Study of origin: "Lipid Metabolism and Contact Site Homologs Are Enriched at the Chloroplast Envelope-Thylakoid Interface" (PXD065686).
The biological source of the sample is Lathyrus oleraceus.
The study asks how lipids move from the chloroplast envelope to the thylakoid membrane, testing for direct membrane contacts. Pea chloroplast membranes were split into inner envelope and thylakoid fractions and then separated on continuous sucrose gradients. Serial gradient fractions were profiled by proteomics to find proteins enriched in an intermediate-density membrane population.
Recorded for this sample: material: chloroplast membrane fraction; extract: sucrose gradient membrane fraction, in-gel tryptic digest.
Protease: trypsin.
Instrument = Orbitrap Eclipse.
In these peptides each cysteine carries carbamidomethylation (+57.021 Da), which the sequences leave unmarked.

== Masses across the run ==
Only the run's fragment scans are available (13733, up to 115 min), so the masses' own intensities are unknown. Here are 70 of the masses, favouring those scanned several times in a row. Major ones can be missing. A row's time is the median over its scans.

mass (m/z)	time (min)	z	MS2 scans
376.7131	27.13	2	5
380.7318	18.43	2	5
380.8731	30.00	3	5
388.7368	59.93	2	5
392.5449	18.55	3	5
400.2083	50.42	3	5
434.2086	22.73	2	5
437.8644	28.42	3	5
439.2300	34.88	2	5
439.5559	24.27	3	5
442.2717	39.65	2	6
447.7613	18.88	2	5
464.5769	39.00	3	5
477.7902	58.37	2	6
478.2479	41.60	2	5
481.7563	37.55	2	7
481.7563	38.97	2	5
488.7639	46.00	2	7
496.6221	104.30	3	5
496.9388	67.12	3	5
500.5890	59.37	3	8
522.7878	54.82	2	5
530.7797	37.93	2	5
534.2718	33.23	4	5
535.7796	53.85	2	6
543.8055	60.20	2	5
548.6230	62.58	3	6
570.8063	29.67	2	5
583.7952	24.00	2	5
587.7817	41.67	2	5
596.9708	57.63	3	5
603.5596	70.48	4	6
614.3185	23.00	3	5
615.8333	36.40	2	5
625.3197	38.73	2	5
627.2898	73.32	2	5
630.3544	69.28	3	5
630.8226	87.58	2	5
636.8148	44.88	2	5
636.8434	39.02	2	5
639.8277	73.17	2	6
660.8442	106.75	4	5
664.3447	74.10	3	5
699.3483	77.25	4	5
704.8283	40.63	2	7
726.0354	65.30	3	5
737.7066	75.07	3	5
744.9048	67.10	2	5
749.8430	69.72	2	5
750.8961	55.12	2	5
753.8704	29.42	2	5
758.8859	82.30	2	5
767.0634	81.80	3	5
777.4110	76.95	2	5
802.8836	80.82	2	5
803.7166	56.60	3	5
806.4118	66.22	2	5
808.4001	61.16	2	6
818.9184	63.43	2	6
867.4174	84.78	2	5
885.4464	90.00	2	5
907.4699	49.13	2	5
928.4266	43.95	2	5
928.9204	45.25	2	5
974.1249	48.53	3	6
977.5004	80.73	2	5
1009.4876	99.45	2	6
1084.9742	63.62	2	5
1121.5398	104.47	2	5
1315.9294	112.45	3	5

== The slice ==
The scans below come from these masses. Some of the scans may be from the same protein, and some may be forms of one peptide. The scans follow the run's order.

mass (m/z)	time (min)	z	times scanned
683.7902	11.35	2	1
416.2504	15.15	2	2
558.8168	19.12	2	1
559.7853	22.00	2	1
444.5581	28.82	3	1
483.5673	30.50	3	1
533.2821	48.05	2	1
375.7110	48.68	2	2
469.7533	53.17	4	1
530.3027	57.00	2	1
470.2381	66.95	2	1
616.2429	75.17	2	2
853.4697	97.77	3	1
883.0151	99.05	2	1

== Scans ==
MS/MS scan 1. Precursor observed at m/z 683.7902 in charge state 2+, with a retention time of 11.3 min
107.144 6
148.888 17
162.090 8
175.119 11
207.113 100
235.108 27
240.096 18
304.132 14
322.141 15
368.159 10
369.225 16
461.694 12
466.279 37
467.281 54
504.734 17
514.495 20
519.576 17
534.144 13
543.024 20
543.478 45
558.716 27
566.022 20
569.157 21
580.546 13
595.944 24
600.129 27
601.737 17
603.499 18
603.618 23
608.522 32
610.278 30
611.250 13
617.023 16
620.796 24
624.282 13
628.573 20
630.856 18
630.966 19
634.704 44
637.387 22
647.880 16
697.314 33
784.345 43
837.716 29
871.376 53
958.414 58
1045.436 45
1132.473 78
Candidates, best first: {"SFSSSSSSSSSSSR": 0.99}
From: Myelin-associated oligodendrocyte basic protein (KIW84_030383, A0A9D5ATV1)
Peak assignments:
- 207.113: a2+
- 1132.473: y12+
- 958.414: y10+
- 871.376: y9+
- 1045.436: y11+
- 784.345: y8+
- 697.314: y7+
- 610.278: y6+
- 235.108: b2+
- 322.141: b3+
- 304.132: b3-H2O+
- 175.119: y1+

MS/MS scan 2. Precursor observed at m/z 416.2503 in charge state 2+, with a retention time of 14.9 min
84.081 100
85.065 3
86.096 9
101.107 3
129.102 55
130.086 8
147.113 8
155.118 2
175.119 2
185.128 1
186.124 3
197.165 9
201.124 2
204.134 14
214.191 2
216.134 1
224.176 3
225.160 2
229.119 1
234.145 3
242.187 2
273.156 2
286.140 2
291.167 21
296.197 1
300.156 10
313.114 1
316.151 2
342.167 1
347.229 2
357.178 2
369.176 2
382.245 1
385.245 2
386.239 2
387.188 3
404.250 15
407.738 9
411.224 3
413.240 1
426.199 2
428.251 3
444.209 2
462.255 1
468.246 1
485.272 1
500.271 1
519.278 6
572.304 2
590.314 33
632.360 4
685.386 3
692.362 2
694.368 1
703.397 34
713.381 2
Candidates, best first: {"KLADLSGK": 0.99}
From: Phosphoglycerate kinase (KIW84_010283, A0A9D5B9J8)
Peak assignments:
- 84.081: immonium K-NH3
- 129.102: y1-H2O+
- 703.397: y7+
- 590.314: y6+
- 291.167: y3+
- 404.250: y4+
- 204.134: y2+
- 300.156: LAD internal
- 407.738: prec-NH3++
- 86.096: immonium L/I
- 147.113: y1+
- 130.086: y1-NH3+
- 519.278: y5+
- 186.124: y2-H2O+
- 387.188: ADLS internal
- 685.386: b7+
- 224.176: b2-H2O+
- 411.224: b4-NH3+
- 101.107: a1+
- 428.251: b4+
- 201.124: LS internal
- 225.160: b2-NH3+
- 273.156: y3-H2O+
- 572.304: y6-H2O+
- 242.187: b2+
- 386.239: y4-H2O+
- 316.151: DLS internal
- 214.191: a2+
- 229.119: DL internal
- 413.240: LADL internal
- 185.128: LA internal
- 296.197: b3-NH3+

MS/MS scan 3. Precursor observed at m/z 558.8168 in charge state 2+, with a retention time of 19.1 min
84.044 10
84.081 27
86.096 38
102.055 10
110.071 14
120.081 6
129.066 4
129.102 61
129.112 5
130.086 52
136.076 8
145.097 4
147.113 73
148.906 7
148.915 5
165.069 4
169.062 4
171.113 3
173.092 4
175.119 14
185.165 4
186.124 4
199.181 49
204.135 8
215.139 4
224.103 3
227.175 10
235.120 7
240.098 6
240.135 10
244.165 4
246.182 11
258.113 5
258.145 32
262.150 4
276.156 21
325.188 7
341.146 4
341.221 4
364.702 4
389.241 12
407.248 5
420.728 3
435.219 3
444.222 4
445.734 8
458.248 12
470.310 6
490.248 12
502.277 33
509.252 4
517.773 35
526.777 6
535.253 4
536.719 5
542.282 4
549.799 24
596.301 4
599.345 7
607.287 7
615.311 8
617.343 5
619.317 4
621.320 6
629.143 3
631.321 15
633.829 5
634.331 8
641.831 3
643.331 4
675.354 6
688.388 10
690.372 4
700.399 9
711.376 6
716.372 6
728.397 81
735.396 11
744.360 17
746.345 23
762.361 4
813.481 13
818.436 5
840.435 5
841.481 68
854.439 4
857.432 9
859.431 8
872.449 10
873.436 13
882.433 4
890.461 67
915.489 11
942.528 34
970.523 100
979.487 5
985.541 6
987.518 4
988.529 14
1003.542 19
Candidates, best first: {"IISREELEK": 0.99}
From: Protein PLASTID TRANSCRIPTIONALLY ACTIVE 12 (KIW84_015143, A0A9D5H068)
Peak assignments:
- 970.523: b8+
- 728.397: b6+
- 147.113: y1+
- 841.481: b7+
- 890.461: y7+
- 129.102: y1-H2O+
- 130.086: y1-NH3+
- 199.181: a2+
- 86.096: immonium L/I
- 942.528: a8+
- 502.277: y8++
- 258.145: y2-H2O+
- 84.081: immonium K-NH3
- 276.156: y2+
- 1003.542: y8+
- 813.481: a7+
- 873.436: y7-NH3+
- 389.241: y3+
- 102.055: immonium E
- 227.175: b2+
- 84.044: immonium E-H2O
- 872.449: y7-H2O+
- 700.399: a6+
- 445.734: y7++
- 711.376: b6-NH3+
- 470.310: b4+
- 985.541: y8-H2O+
- 129.112: immonium R
- 364.702: b6++

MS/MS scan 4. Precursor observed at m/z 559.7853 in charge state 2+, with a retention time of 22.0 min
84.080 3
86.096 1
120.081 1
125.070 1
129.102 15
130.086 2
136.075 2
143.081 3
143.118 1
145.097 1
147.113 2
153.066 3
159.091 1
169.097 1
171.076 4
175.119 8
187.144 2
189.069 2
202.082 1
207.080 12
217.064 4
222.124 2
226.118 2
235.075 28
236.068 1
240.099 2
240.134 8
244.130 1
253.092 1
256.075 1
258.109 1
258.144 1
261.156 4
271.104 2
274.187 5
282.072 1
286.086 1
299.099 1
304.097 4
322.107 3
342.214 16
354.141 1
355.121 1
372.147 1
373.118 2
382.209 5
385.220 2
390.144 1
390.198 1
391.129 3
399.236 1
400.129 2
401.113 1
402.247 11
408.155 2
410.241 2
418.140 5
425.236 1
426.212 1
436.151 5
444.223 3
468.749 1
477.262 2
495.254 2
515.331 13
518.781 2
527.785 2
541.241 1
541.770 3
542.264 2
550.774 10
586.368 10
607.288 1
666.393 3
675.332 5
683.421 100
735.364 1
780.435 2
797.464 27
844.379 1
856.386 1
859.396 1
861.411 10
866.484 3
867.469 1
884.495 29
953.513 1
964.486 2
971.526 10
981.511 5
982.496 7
Candidates, best first: {"M[+15.9949]SSNPALQVR": 0.99}
From: Protein ACTIVITY OF BC1 COMPLEX KINASE 1 (KIW84_060889, A0A9D4W2N7)
Peak assignments:
- 683.421: y6+
- 884.495: y8+
- 235.075: b2+
- 797.464: y7+
- 342.214: y6++
- 515.331: y4+
- 207.080: a2+
- 402.247: y3+
- 971.526: y9+
- 586.368: y5+
- 175.119: y1+
- 418.140: b4-H2O+
- 274.187: y2+
- 436.151: b4+
- 217.064: b2-H2O+
- 171.076: b2-CH4SO+
- 304.097: b3-H2O+
- 666.393: y6-NH3+
- 322.107: b3+
- 866.484: y8-H2O+
- 527.785: prec-CH4SO++
- 408.155: a4+
- 780.435: y7-NH3+
- 410.241: PALQ internal
- 385.220: y3-NH3+
- 477.262: y9-H2O++
- 258.109: b3-CH4SO+
- 953.513: y9-H2O+
- 867.469: y8-NH3+
- 202.082: SN internal
- 86.096: immonium L/I
- 399.236: y7++
- 169.097: PA internal
Probably co-isolated: EKWDGLENK/2 at m/z 559.78, with y1+ 147.113, b2+ 258.144, y2+ 261.156, y3+ 390.198, b3+ 444.223, y6+ 675.332, y7+ 861.411

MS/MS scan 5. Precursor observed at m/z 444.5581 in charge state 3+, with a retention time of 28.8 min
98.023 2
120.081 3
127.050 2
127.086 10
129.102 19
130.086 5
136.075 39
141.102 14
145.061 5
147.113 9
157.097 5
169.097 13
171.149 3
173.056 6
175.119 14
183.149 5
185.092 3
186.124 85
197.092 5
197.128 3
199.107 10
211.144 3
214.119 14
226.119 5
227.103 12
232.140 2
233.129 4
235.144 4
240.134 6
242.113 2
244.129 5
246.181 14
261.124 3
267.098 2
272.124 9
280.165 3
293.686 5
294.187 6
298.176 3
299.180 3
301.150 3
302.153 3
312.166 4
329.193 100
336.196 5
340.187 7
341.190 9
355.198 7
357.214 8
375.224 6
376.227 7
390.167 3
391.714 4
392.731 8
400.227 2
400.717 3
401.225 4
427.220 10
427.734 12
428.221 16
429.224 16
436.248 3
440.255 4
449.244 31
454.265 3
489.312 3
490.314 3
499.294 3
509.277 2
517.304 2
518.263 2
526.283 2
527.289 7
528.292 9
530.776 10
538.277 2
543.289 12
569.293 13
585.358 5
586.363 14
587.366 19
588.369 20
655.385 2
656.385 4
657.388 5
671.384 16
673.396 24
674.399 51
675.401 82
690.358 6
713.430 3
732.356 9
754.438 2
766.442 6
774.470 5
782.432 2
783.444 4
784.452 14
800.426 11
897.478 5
Candidates, best first: no peptide assigned

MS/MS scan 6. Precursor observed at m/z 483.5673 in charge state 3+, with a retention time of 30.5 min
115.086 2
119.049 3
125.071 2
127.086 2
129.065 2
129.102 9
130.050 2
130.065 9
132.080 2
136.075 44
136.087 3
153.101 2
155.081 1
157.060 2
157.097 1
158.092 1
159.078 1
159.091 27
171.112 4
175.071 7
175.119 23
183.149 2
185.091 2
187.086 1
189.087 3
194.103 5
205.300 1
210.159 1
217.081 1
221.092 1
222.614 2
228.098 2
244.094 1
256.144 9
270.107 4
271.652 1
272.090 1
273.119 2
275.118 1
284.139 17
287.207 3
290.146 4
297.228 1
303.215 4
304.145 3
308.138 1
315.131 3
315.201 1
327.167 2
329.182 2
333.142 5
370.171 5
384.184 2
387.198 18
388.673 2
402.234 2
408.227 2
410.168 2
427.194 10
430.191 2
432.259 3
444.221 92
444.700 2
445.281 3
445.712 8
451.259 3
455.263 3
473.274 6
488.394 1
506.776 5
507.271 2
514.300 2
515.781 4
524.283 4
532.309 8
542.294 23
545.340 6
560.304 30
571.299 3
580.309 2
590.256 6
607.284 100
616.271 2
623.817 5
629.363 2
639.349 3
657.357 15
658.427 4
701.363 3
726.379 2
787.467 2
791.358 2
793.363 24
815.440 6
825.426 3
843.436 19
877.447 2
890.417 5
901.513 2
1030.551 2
Candidates, best first: {"DSSEENELLEKR": 0.90}
From: Chlororespiratory reduction 42 (KIW84_053218, A0A9D5AIH4)
Peak assignments:
- 175.119: y1+
- 175.071: a2+
- 545.340: y4+
- 506.776: y8-H2O++
- 623.817: y10++
- 515.781: y8++
- 658.427: y5+
- 303.215: y2+
- 432.259: y3+
- 571.299: y9-H2O++
- 451.259: y7++
- 901.513: y7+
- 580.309: y9++
- 507.271: y8-NH3++
- 1030.551: y8+
- 787.467: y6+
- 158.092: y1-NH3+
- 272.090: b3-H2O+
Probably co-isolated: KVSSASPWYGPDR/3 at m/z 483.91, with y2+ 290.146, b3+ 315.201, y3+ 387.198, b4+ 402.234, y4+ 444.221, b5+ 473.274, b6+ 560.304, y5+ 607.284, b7+ 657.357, y6+ 793.363, b8+ 843.436, y7+ 890.417

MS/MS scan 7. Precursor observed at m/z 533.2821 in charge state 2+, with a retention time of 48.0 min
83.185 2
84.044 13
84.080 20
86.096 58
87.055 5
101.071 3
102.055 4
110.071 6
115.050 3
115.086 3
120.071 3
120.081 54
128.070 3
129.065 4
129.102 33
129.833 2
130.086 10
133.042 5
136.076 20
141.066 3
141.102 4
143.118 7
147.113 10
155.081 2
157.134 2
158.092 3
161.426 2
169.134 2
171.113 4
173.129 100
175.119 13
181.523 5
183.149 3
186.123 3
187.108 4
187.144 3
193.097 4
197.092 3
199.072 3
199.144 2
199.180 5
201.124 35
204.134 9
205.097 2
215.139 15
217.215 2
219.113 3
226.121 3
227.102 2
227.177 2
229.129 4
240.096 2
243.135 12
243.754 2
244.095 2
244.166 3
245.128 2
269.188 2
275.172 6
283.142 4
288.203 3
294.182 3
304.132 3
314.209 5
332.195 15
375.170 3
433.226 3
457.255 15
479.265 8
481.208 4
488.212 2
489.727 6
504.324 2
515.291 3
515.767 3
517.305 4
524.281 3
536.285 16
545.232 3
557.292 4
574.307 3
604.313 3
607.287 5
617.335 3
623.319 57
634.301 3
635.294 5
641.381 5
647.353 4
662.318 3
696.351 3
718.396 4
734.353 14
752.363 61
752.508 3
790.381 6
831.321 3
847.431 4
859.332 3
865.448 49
Candidates, best first: {"SLIESGFGAGK": 0.99}
From: FAD-binding FR-type domain-containing protein (KIW84_065957, A0A9D5AAH0)
Peak assignments:
- 173.129: a2+
- 752.363: y8+
- 86.096: immonium L/I
- 623.319: y7+
- 120.081: immonium F
- 865.448: y9+
- 201.124: b2+
- 129.102: y1-H2O+
- 84.080: immonium K-NH3
- 536.285: y6+
- 215.139: IE-CO internal
- 332.195: y4+
- 734.353: y8-H2O+
- 84.044: immonium E-H2O
- 243.135: IE internal
- 130.086: y1-NH3+
- 147.113: y1+
- 204.134: y2+
- 479.265: y5+
- 275.172: y3+
- 314.209: b3+
- 199.180: LI-CO internal
- 187.108: y2-NH3+
- 847.431: y9-H2O+
- 129.065: GA internal
- 102.055: immonium E
- 101.071: GA-CO internal
- 186.123: y2-H2O+
- 433.226: y9++
- 524.281: prec-H2O++
- 227.177: LI internal
- 205.097: GF internal

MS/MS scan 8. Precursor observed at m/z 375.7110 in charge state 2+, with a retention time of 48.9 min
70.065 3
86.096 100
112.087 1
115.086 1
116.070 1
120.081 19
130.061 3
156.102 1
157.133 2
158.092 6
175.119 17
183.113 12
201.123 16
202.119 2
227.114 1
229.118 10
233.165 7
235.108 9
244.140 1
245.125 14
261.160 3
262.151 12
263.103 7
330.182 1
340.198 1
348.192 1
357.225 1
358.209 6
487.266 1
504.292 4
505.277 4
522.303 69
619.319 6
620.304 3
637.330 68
Candidates, best first: none found

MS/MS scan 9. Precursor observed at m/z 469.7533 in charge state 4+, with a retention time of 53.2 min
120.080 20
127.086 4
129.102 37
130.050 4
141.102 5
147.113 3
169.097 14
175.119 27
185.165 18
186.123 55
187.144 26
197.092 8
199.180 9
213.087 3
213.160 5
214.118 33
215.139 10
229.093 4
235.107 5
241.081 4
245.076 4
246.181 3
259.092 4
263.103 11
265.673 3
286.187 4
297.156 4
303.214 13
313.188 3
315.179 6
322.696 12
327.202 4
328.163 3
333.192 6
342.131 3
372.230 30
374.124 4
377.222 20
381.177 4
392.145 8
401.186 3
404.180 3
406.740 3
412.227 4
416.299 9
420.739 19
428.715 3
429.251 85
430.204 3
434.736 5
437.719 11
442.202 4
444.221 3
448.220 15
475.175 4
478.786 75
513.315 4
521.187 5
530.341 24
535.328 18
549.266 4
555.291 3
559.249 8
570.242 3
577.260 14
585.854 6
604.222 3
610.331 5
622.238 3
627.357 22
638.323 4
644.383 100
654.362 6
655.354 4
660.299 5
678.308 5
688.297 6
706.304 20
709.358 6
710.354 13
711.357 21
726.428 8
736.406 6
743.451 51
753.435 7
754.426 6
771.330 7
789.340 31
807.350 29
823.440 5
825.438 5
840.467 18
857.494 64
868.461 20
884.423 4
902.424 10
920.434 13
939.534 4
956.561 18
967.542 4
Candidates, best first: {"GKFDEETLVNVNNIKR": 0.99}
From: Myelin-associated oligodendrocyte basic protein (KIW84_030383, A0A9D5ATV1)
Peak assignments:
- 644.383: y5+
- 429.251: y7++
- 478.786: y8++
- 857.494: y7+
- 186.123: b2+
- 743.451: y6+
- 214.118: VN internal
- 789.340: b7-H2O+
- 372.230: y6++
- 807.350: b7+
- 175.119: y1+
- 187.144: TL-CO internal
- 530.341: y4+
- 627.357: y5-NH3+
- 706.304: b6+
- 120.080: immonium F
- 420.739: y7-NH3++
- 956.561: y8+
- 840.467: y7-NH3+
- 535.328: y9++
- 185.165: LV-CO internal
- 448.220: b4+
- 577.260: b5+
- 169.097: b2-NH3+
- 303.214: y2+
- 920.434: b8+
- 322.696: y5++
- 263.103: FD internal
- 215.139: TL internal
- 902.424: b8-H2O+
- 416.299: y3+
- 392.145: FDE internal
- 559.249: b5-H2O+
- 726.428: y6-NH3+
- 688.297: b6-H2O+
- 585.854: y10++
- 333.192: b3+
- 315.179: b3-H2O+
- 521.187: FDEE internal
- 678.308: a6+
- 235.107: FD-CO internal
- 213.160: LV internal
- 241.081: EE-H2O internal
- 229.093: NN internal
- 513.315: y4-NH3+
- 286.187: y2-NH3+
- 259.092: EE internal
- 939.534: y8-NH3+
- 442.202: NVNN internal
- 245.076: DE internal
- 549.266: a5+
- 327.202: LVN internal
- 404.180: b7++
- 328.163: NVN internal
- 313.188: VNV internal
- 430.204: b4-H2O+
- 265.673: y4++

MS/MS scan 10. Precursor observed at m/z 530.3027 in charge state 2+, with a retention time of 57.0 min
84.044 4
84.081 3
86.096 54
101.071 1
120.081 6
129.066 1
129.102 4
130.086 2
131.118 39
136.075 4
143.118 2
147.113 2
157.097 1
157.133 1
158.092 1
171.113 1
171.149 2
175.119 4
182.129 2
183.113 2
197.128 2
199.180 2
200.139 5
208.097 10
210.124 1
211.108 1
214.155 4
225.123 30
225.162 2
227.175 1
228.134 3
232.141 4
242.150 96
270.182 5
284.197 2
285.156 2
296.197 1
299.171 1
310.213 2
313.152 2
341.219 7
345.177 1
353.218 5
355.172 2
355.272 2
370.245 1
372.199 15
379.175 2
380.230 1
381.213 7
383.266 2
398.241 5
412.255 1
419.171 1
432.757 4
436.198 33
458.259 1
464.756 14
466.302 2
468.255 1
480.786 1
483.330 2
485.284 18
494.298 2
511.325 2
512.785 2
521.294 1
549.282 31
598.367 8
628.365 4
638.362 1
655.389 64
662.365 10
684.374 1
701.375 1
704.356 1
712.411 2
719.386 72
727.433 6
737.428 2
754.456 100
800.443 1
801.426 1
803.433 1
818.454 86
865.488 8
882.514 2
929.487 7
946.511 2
Candidates, best first: {"LQVGLLGM[+15.9949]GR": 0.99}
From: Myelin-associated oligodendrocyte basic protein (KIW84_030383, A0A9D5ATV1)
Peak assignments:
- 754.456: y8-CH4SO+
- 242.150: b2+
- 818.454: y8+
- 719.386: y7+
- 655.389: y7-CH4SO+
- 86.096: immonium L/I
- 436.198: y4+
- 549.282: y5+
- 225.123: b2-NH3+
- 485.284: y5-CH4SO+
- 372.199: y4-CH4SO+
- 662.365: y6+
- 598.367: y6-CH4SO+
- 929.487: y9-NH3+
- 341.219: b3+
- 381.213: b4-NH3+
- 200.139: QV-CO internal
- 398.241: b4+
- 270.182: VGL internal
- 175.119: y1+
- 84.044: immonium Q-NH3
- 232.141: y2+
- 129.102: VG-CO internal
- 214.155: a2+
- 228.134: QV internal
- 284.197: GLL internal
- 882.514: y9-CH4SO+
- 511.325: b5+
- 483.330: a5+
- 143.118: GL-CO internal
- 383.266: VGLL internal
- 946.511: y9+
- 285.156: QVG internal
- 379.175: y3+
- 494.298: b5-NH3+
- 199.180: LL-CO internal
- 158.092: y1-NH3+
- 419.171: y4-NH3+
- 801.426: y8-NH3+
- 101.071: immonium Q
- 380.230: b4-H2O+
- 171.113: GL internal
- 370.245: a4+
- 227.175: LL internal
- 521.294: prec-H2O++
- 157.097: VG internal

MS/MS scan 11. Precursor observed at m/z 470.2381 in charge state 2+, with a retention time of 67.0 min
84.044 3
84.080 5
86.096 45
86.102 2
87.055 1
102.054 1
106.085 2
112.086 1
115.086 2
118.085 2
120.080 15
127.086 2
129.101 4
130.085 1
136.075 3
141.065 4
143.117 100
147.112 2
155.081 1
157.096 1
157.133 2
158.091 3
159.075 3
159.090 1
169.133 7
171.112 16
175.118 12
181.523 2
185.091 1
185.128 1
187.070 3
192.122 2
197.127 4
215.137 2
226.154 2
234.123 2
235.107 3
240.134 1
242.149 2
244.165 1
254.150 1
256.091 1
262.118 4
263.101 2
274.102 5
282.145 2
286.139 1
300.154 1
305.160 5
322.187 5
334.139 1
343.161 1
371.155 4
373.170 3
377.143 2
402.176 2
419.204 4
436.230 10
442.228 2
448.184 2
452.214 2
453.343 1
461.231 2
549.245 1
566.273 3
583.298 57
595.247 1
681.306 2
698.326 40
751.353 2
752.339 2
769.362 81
Candidates, best first: {"GLADFNFR": 0.99}
From: Protein ACTIVITY OF BC1 COMPLEX KINASE 1 (KIW84_060889, A0A9D4W2N7)
Peak assignments:
- 143.117: a2+
- 769.362: y6+
- 583.298: y4+
- 86.096: immonium L/I
- 698.326: y5+
- 171.112: b2+
- 120.080: immonium F
- 175.118: y1+
- 436.230: y3+
- 305.160: y2-NH3+
- 322.187: y2+
- 419.204: y3-NH3+
- 262.118: FN internal
- 187.070: AD internal
- 159.075: AD-CO internal
- 158.091: y1-NH3+
- 235.107: DF-CO internal
- 566.273: y4-NH3+
- 751.353: y6-H2O+
- 461.231: prec-H2O++
- 752.339: y6-NH3+
- 448.184: ADFN internal
- 263.101: DF internal
- 242.149: b3+
- 234.123: FN-CO internal
- 157.133: LA-CO internal
- 377.143: DFN internal
- 112.086: immonium R-NH3
- 185.128: LA internal
- 334.139: ADF internal
- 87.055: immonium N
- 300.154: LAD internal

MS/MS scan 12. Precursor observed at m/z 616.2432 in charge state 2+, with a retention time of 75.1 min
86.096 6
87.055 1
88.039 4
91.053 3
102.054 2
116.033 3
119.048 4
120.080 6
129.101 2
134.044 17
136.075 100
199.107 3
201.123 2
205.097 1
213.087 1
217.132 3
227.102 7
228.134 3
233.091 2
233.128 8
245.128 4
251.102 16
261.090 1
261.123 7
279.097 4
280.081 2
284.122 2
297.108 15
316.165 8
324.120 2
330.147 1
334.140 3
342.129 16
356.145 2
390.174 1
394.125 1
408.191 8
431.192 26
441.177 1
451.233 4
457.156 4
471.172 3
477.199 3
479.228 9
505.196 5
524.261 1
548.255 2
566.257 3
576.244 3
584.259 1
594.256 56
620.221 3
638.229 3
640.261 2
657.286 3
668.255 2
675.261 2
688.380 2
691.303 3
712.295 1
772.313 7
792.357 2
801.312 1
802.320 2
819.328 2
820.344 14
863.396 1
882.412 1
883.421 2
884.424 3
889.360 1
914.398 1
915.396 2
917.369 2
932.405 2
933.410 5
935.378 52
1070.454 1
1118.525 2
Candidates, best first: {"YPFADPEDYD": 0.95}
From: NAD(P)H-quinone oxidoreductase subunit L, chloroplastic (KIW84_072068, A0A9D4ZTW4)
Peak assignments:
- 136.075: immonium Y
- 594.256: b5+
- 935.378: b8+
- 431.192: PFAD internal
- 134.044: y1+
- 342.129: DPE internal
- 297.108: y2+
- 820.344: b7+
- 479.228: b4+
- 408.191: b3+
- 316.165: PFA internal
- 233.128: a2+
- 261.123: b2+
- 227.102: PE internal
- 120.080: immonium F
- 457.156: DPED internal
- 245.128: PF internal
- 279.097: y2-H2O+
- 88.039: immonium D
- 451.233: a4+
- 576.244: b5-H2O+
- 691.303: b6+
- 566.257: a5+
- 657.286: PFADPE internal
- 217.132: PF-CO internal
- 116.033: y1-H2O+
- 334.140: FAD internal
- 199.107: PE-CO internal
- 638.229: y5+
- 620.221: y5-H2O+
- 102.054: immonium E
- 917.369: b8-H2O+
- 792.357: a7+
- 284.122: ADP internal
- 324.120: DPE-H2O internal
- 394.125: y3-H2O+
- 213.087: DP internal

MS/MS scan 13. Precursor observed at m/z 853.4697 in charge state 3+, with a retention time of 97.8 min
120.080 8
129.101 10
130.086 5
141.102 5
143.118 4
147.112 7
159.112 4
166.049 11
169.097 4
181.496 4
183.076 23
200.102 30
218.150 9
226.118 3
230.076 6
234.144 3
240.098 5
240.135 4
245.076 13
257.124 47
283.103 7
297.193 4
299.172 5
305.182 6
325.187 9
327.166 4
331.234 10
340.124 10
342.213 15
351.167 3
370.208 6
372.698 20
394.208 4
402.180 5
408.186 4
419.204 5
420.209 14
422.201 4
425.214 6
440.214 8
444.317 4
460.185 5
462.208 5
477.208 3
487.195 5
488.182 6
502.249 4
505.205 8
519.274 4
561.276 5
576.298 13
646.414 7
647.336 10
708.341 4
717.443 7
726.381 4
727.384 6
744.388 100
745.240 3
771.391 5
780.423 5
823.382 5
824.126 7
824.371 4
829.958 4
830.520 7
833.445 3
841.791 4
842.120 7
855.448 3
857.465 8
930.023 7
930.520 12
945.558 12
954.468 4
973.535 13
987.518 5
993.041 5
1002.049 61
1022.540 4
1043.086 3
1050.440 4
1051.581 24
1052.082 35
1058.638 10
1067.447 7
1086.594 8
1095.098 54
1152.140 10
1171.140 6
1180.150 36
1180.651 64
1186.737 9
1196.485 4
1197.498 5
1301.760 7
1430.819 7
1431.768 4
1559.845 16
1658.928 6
Candidates, best first: {"AQGLSVGSSLVEEDKLDLATTLLAK": 0.99}
From: Phosphoglycerate kinase (KIW84_010283, A0A9D5B9J8)
Peak assignments:
- 1180.651: y23++ 13C
- 1002.049: y19++
- 1095.098: y21++
- 257.124: b3+
- 1180.150: y23++
- 1052.082: y20++ 13C
- 200.102: b2+
- 1051.581: y20++
- 183.076: b2-NH3+
- 1559.845: y14+
- 342.213: a4+
- 973.535: y18++
- 245.076: ED internal
- 930.520: y17++ 13C
- 945.558: y9+
- 1058.638: y10+
- 129.101: y1-H2O+
- 331.234: y3+
- 218.150: y2+
- 1186.737: y11+
- 440.214: b5-NH3+
- 1086.594: y21-NH3++
- 717.443: y7+
- 147.112: y1+
- 646.414: y6+
- 1301.760: y12+
- 1430.819: y13+
- 930.023: y17++
- 1658.928: y15+
- 370.208: b4+
- 1171.140: b23++
- 993.041: y19-H2O++
- 299.172: QGL internal
- 780.423: y14++
- 240.098: b3-NH3+
- 130.086: y1-NH3+
- 829.958: y15++
- 444.317: y4+

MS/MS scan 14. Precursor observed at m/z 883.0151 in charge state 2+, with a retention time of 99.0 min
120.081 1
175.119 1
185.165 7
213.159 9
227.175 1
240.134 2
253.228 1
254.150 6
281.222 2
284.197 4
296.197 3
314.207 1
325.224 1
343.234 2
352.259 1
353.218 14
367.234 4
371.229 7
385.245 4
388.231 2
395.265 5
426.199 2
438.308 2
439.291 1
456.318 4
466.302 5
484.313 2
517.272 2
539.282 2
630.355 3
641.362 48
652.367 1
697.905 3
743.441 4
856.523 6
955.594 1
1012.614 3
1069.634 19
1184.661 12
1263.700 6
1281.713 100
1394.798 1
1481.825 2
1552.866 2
Candidates, best first: {"LVASLPN[+0.9840]GGVLLLENVR": 0.99}
From: Phosphoglycerate kinase (KIW84_010283, A0A9D5B9J8)
Peak assignments:
- 1281.713: y12+
- 641.362: y12++
- 1069.634: y10+
- 353.218: b4-H2O+
- 1184.661: y11+
- 213.159: b2+
- 371.229: b4+
- 185.165: a2+
- 856.523: y7+
- 1263.700: y12-H2O+
- 466.302: b5-H2O+
- 456.318: a5+
- 284.197: b3+
- 743.441: y6+
- 630.355: y5+
- 697.905: y13++
- 1012.614: y9+
- 1481.825: y14+
- 517.272: y4+
- 1552.866: y15+
- 484.313: b5+
- 388.231: y3+
- 426.199: PN[+0.9840]GGV internal
- 343.234: a4+
- 539.282: PN[+0.9840]GGVL internal
- 1394.798: y13+
- 175.119: y1+
- 955.594: y8+
- 227.175: LL internal

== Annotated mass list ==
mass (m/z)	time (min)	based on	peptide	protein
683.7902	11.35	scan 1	SFSSSSSSSSSSSR	Myelin-associated oligodendrocyte basic protein (A0A9D5ATV1)
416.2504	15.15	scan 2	KLADLSGK	Phosphoglycerate kinase (A0A9D5B9J8)
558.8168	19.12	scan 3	IISREELEK	Protein PLASTID TRANSCRIPTIONALLY ACTIVE 12 (A0A9D5H068)
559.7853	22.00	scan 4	M[+15.9949]SSNPALQVR	Protein ACTIVITY OF BC1 COMPLEX KINASE 1 (A0A9D4W2N7)
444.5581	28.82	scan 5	unknown	-
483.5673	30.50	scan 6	DSSEENELLEKR	Chlororespiratory reduction 42 (A0A9D5AIH4)
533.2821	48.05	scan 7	SLIESGFGAGK	FAD-binding FR-type domain-containing protein (A0A9D5AAH0)
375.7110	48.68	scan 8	unknown	-
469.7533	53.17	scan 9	GKFDEETLVNVNNIKR	Myelin-associated oligodendrocyte basic protein (A0A9D5ATV1)
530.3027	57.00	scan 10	LQVGLLGM[+15.9949]GR	Myelin-associated oligodendrocyte basic protein (A0A9D5ATV1)
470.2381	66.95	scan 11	GLADFNFR	Protein ACTIVITY OF BC1 COMPLEX KINASE 1 (A0A9D4W2N7)
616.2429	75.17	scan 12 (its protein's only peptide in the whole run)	YPFADPEDYD	NAD(P)H-quinone oxidoreductase subunit L, chloroplastic (A0A9D4ZTW4) (rests on one peptide)
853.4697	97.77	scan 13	AQGLSVGSSLVEEDKLDLATTLLAK	Phosphoglycerate kinase (A0A9D5B9J8)
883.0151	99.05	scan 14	LVASLPN[+0.9840]GGVLLLENVR	Phosphoglycerate kinase (A0A9D5B9J8)

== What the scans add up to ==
- Scans 1, 9 and 10: 3 peptides of Myelin-associated oligodendrocyte basic protein (KIW84_030383, A0A9D5ATV1). These scans cover residues 113-126, 204-213 and 281-296 of its 381 residues.
- Scans 2, 13 and 14: 3 peptides of Phosphoglycerate kinase (KIW84_010283, A0A9D5B9J8). These scans cover residues 180-196, 307-331 and 416-423 of its 480 residues.
- Scans 4 and 11: 2 peptides of Protein ACTIVITY OF BC1 COMPLEX KINASE 1 (KIW84_060889, A0A9D4W2N7). These scans cover residues 448-455 and 552-561 of its 656 residues.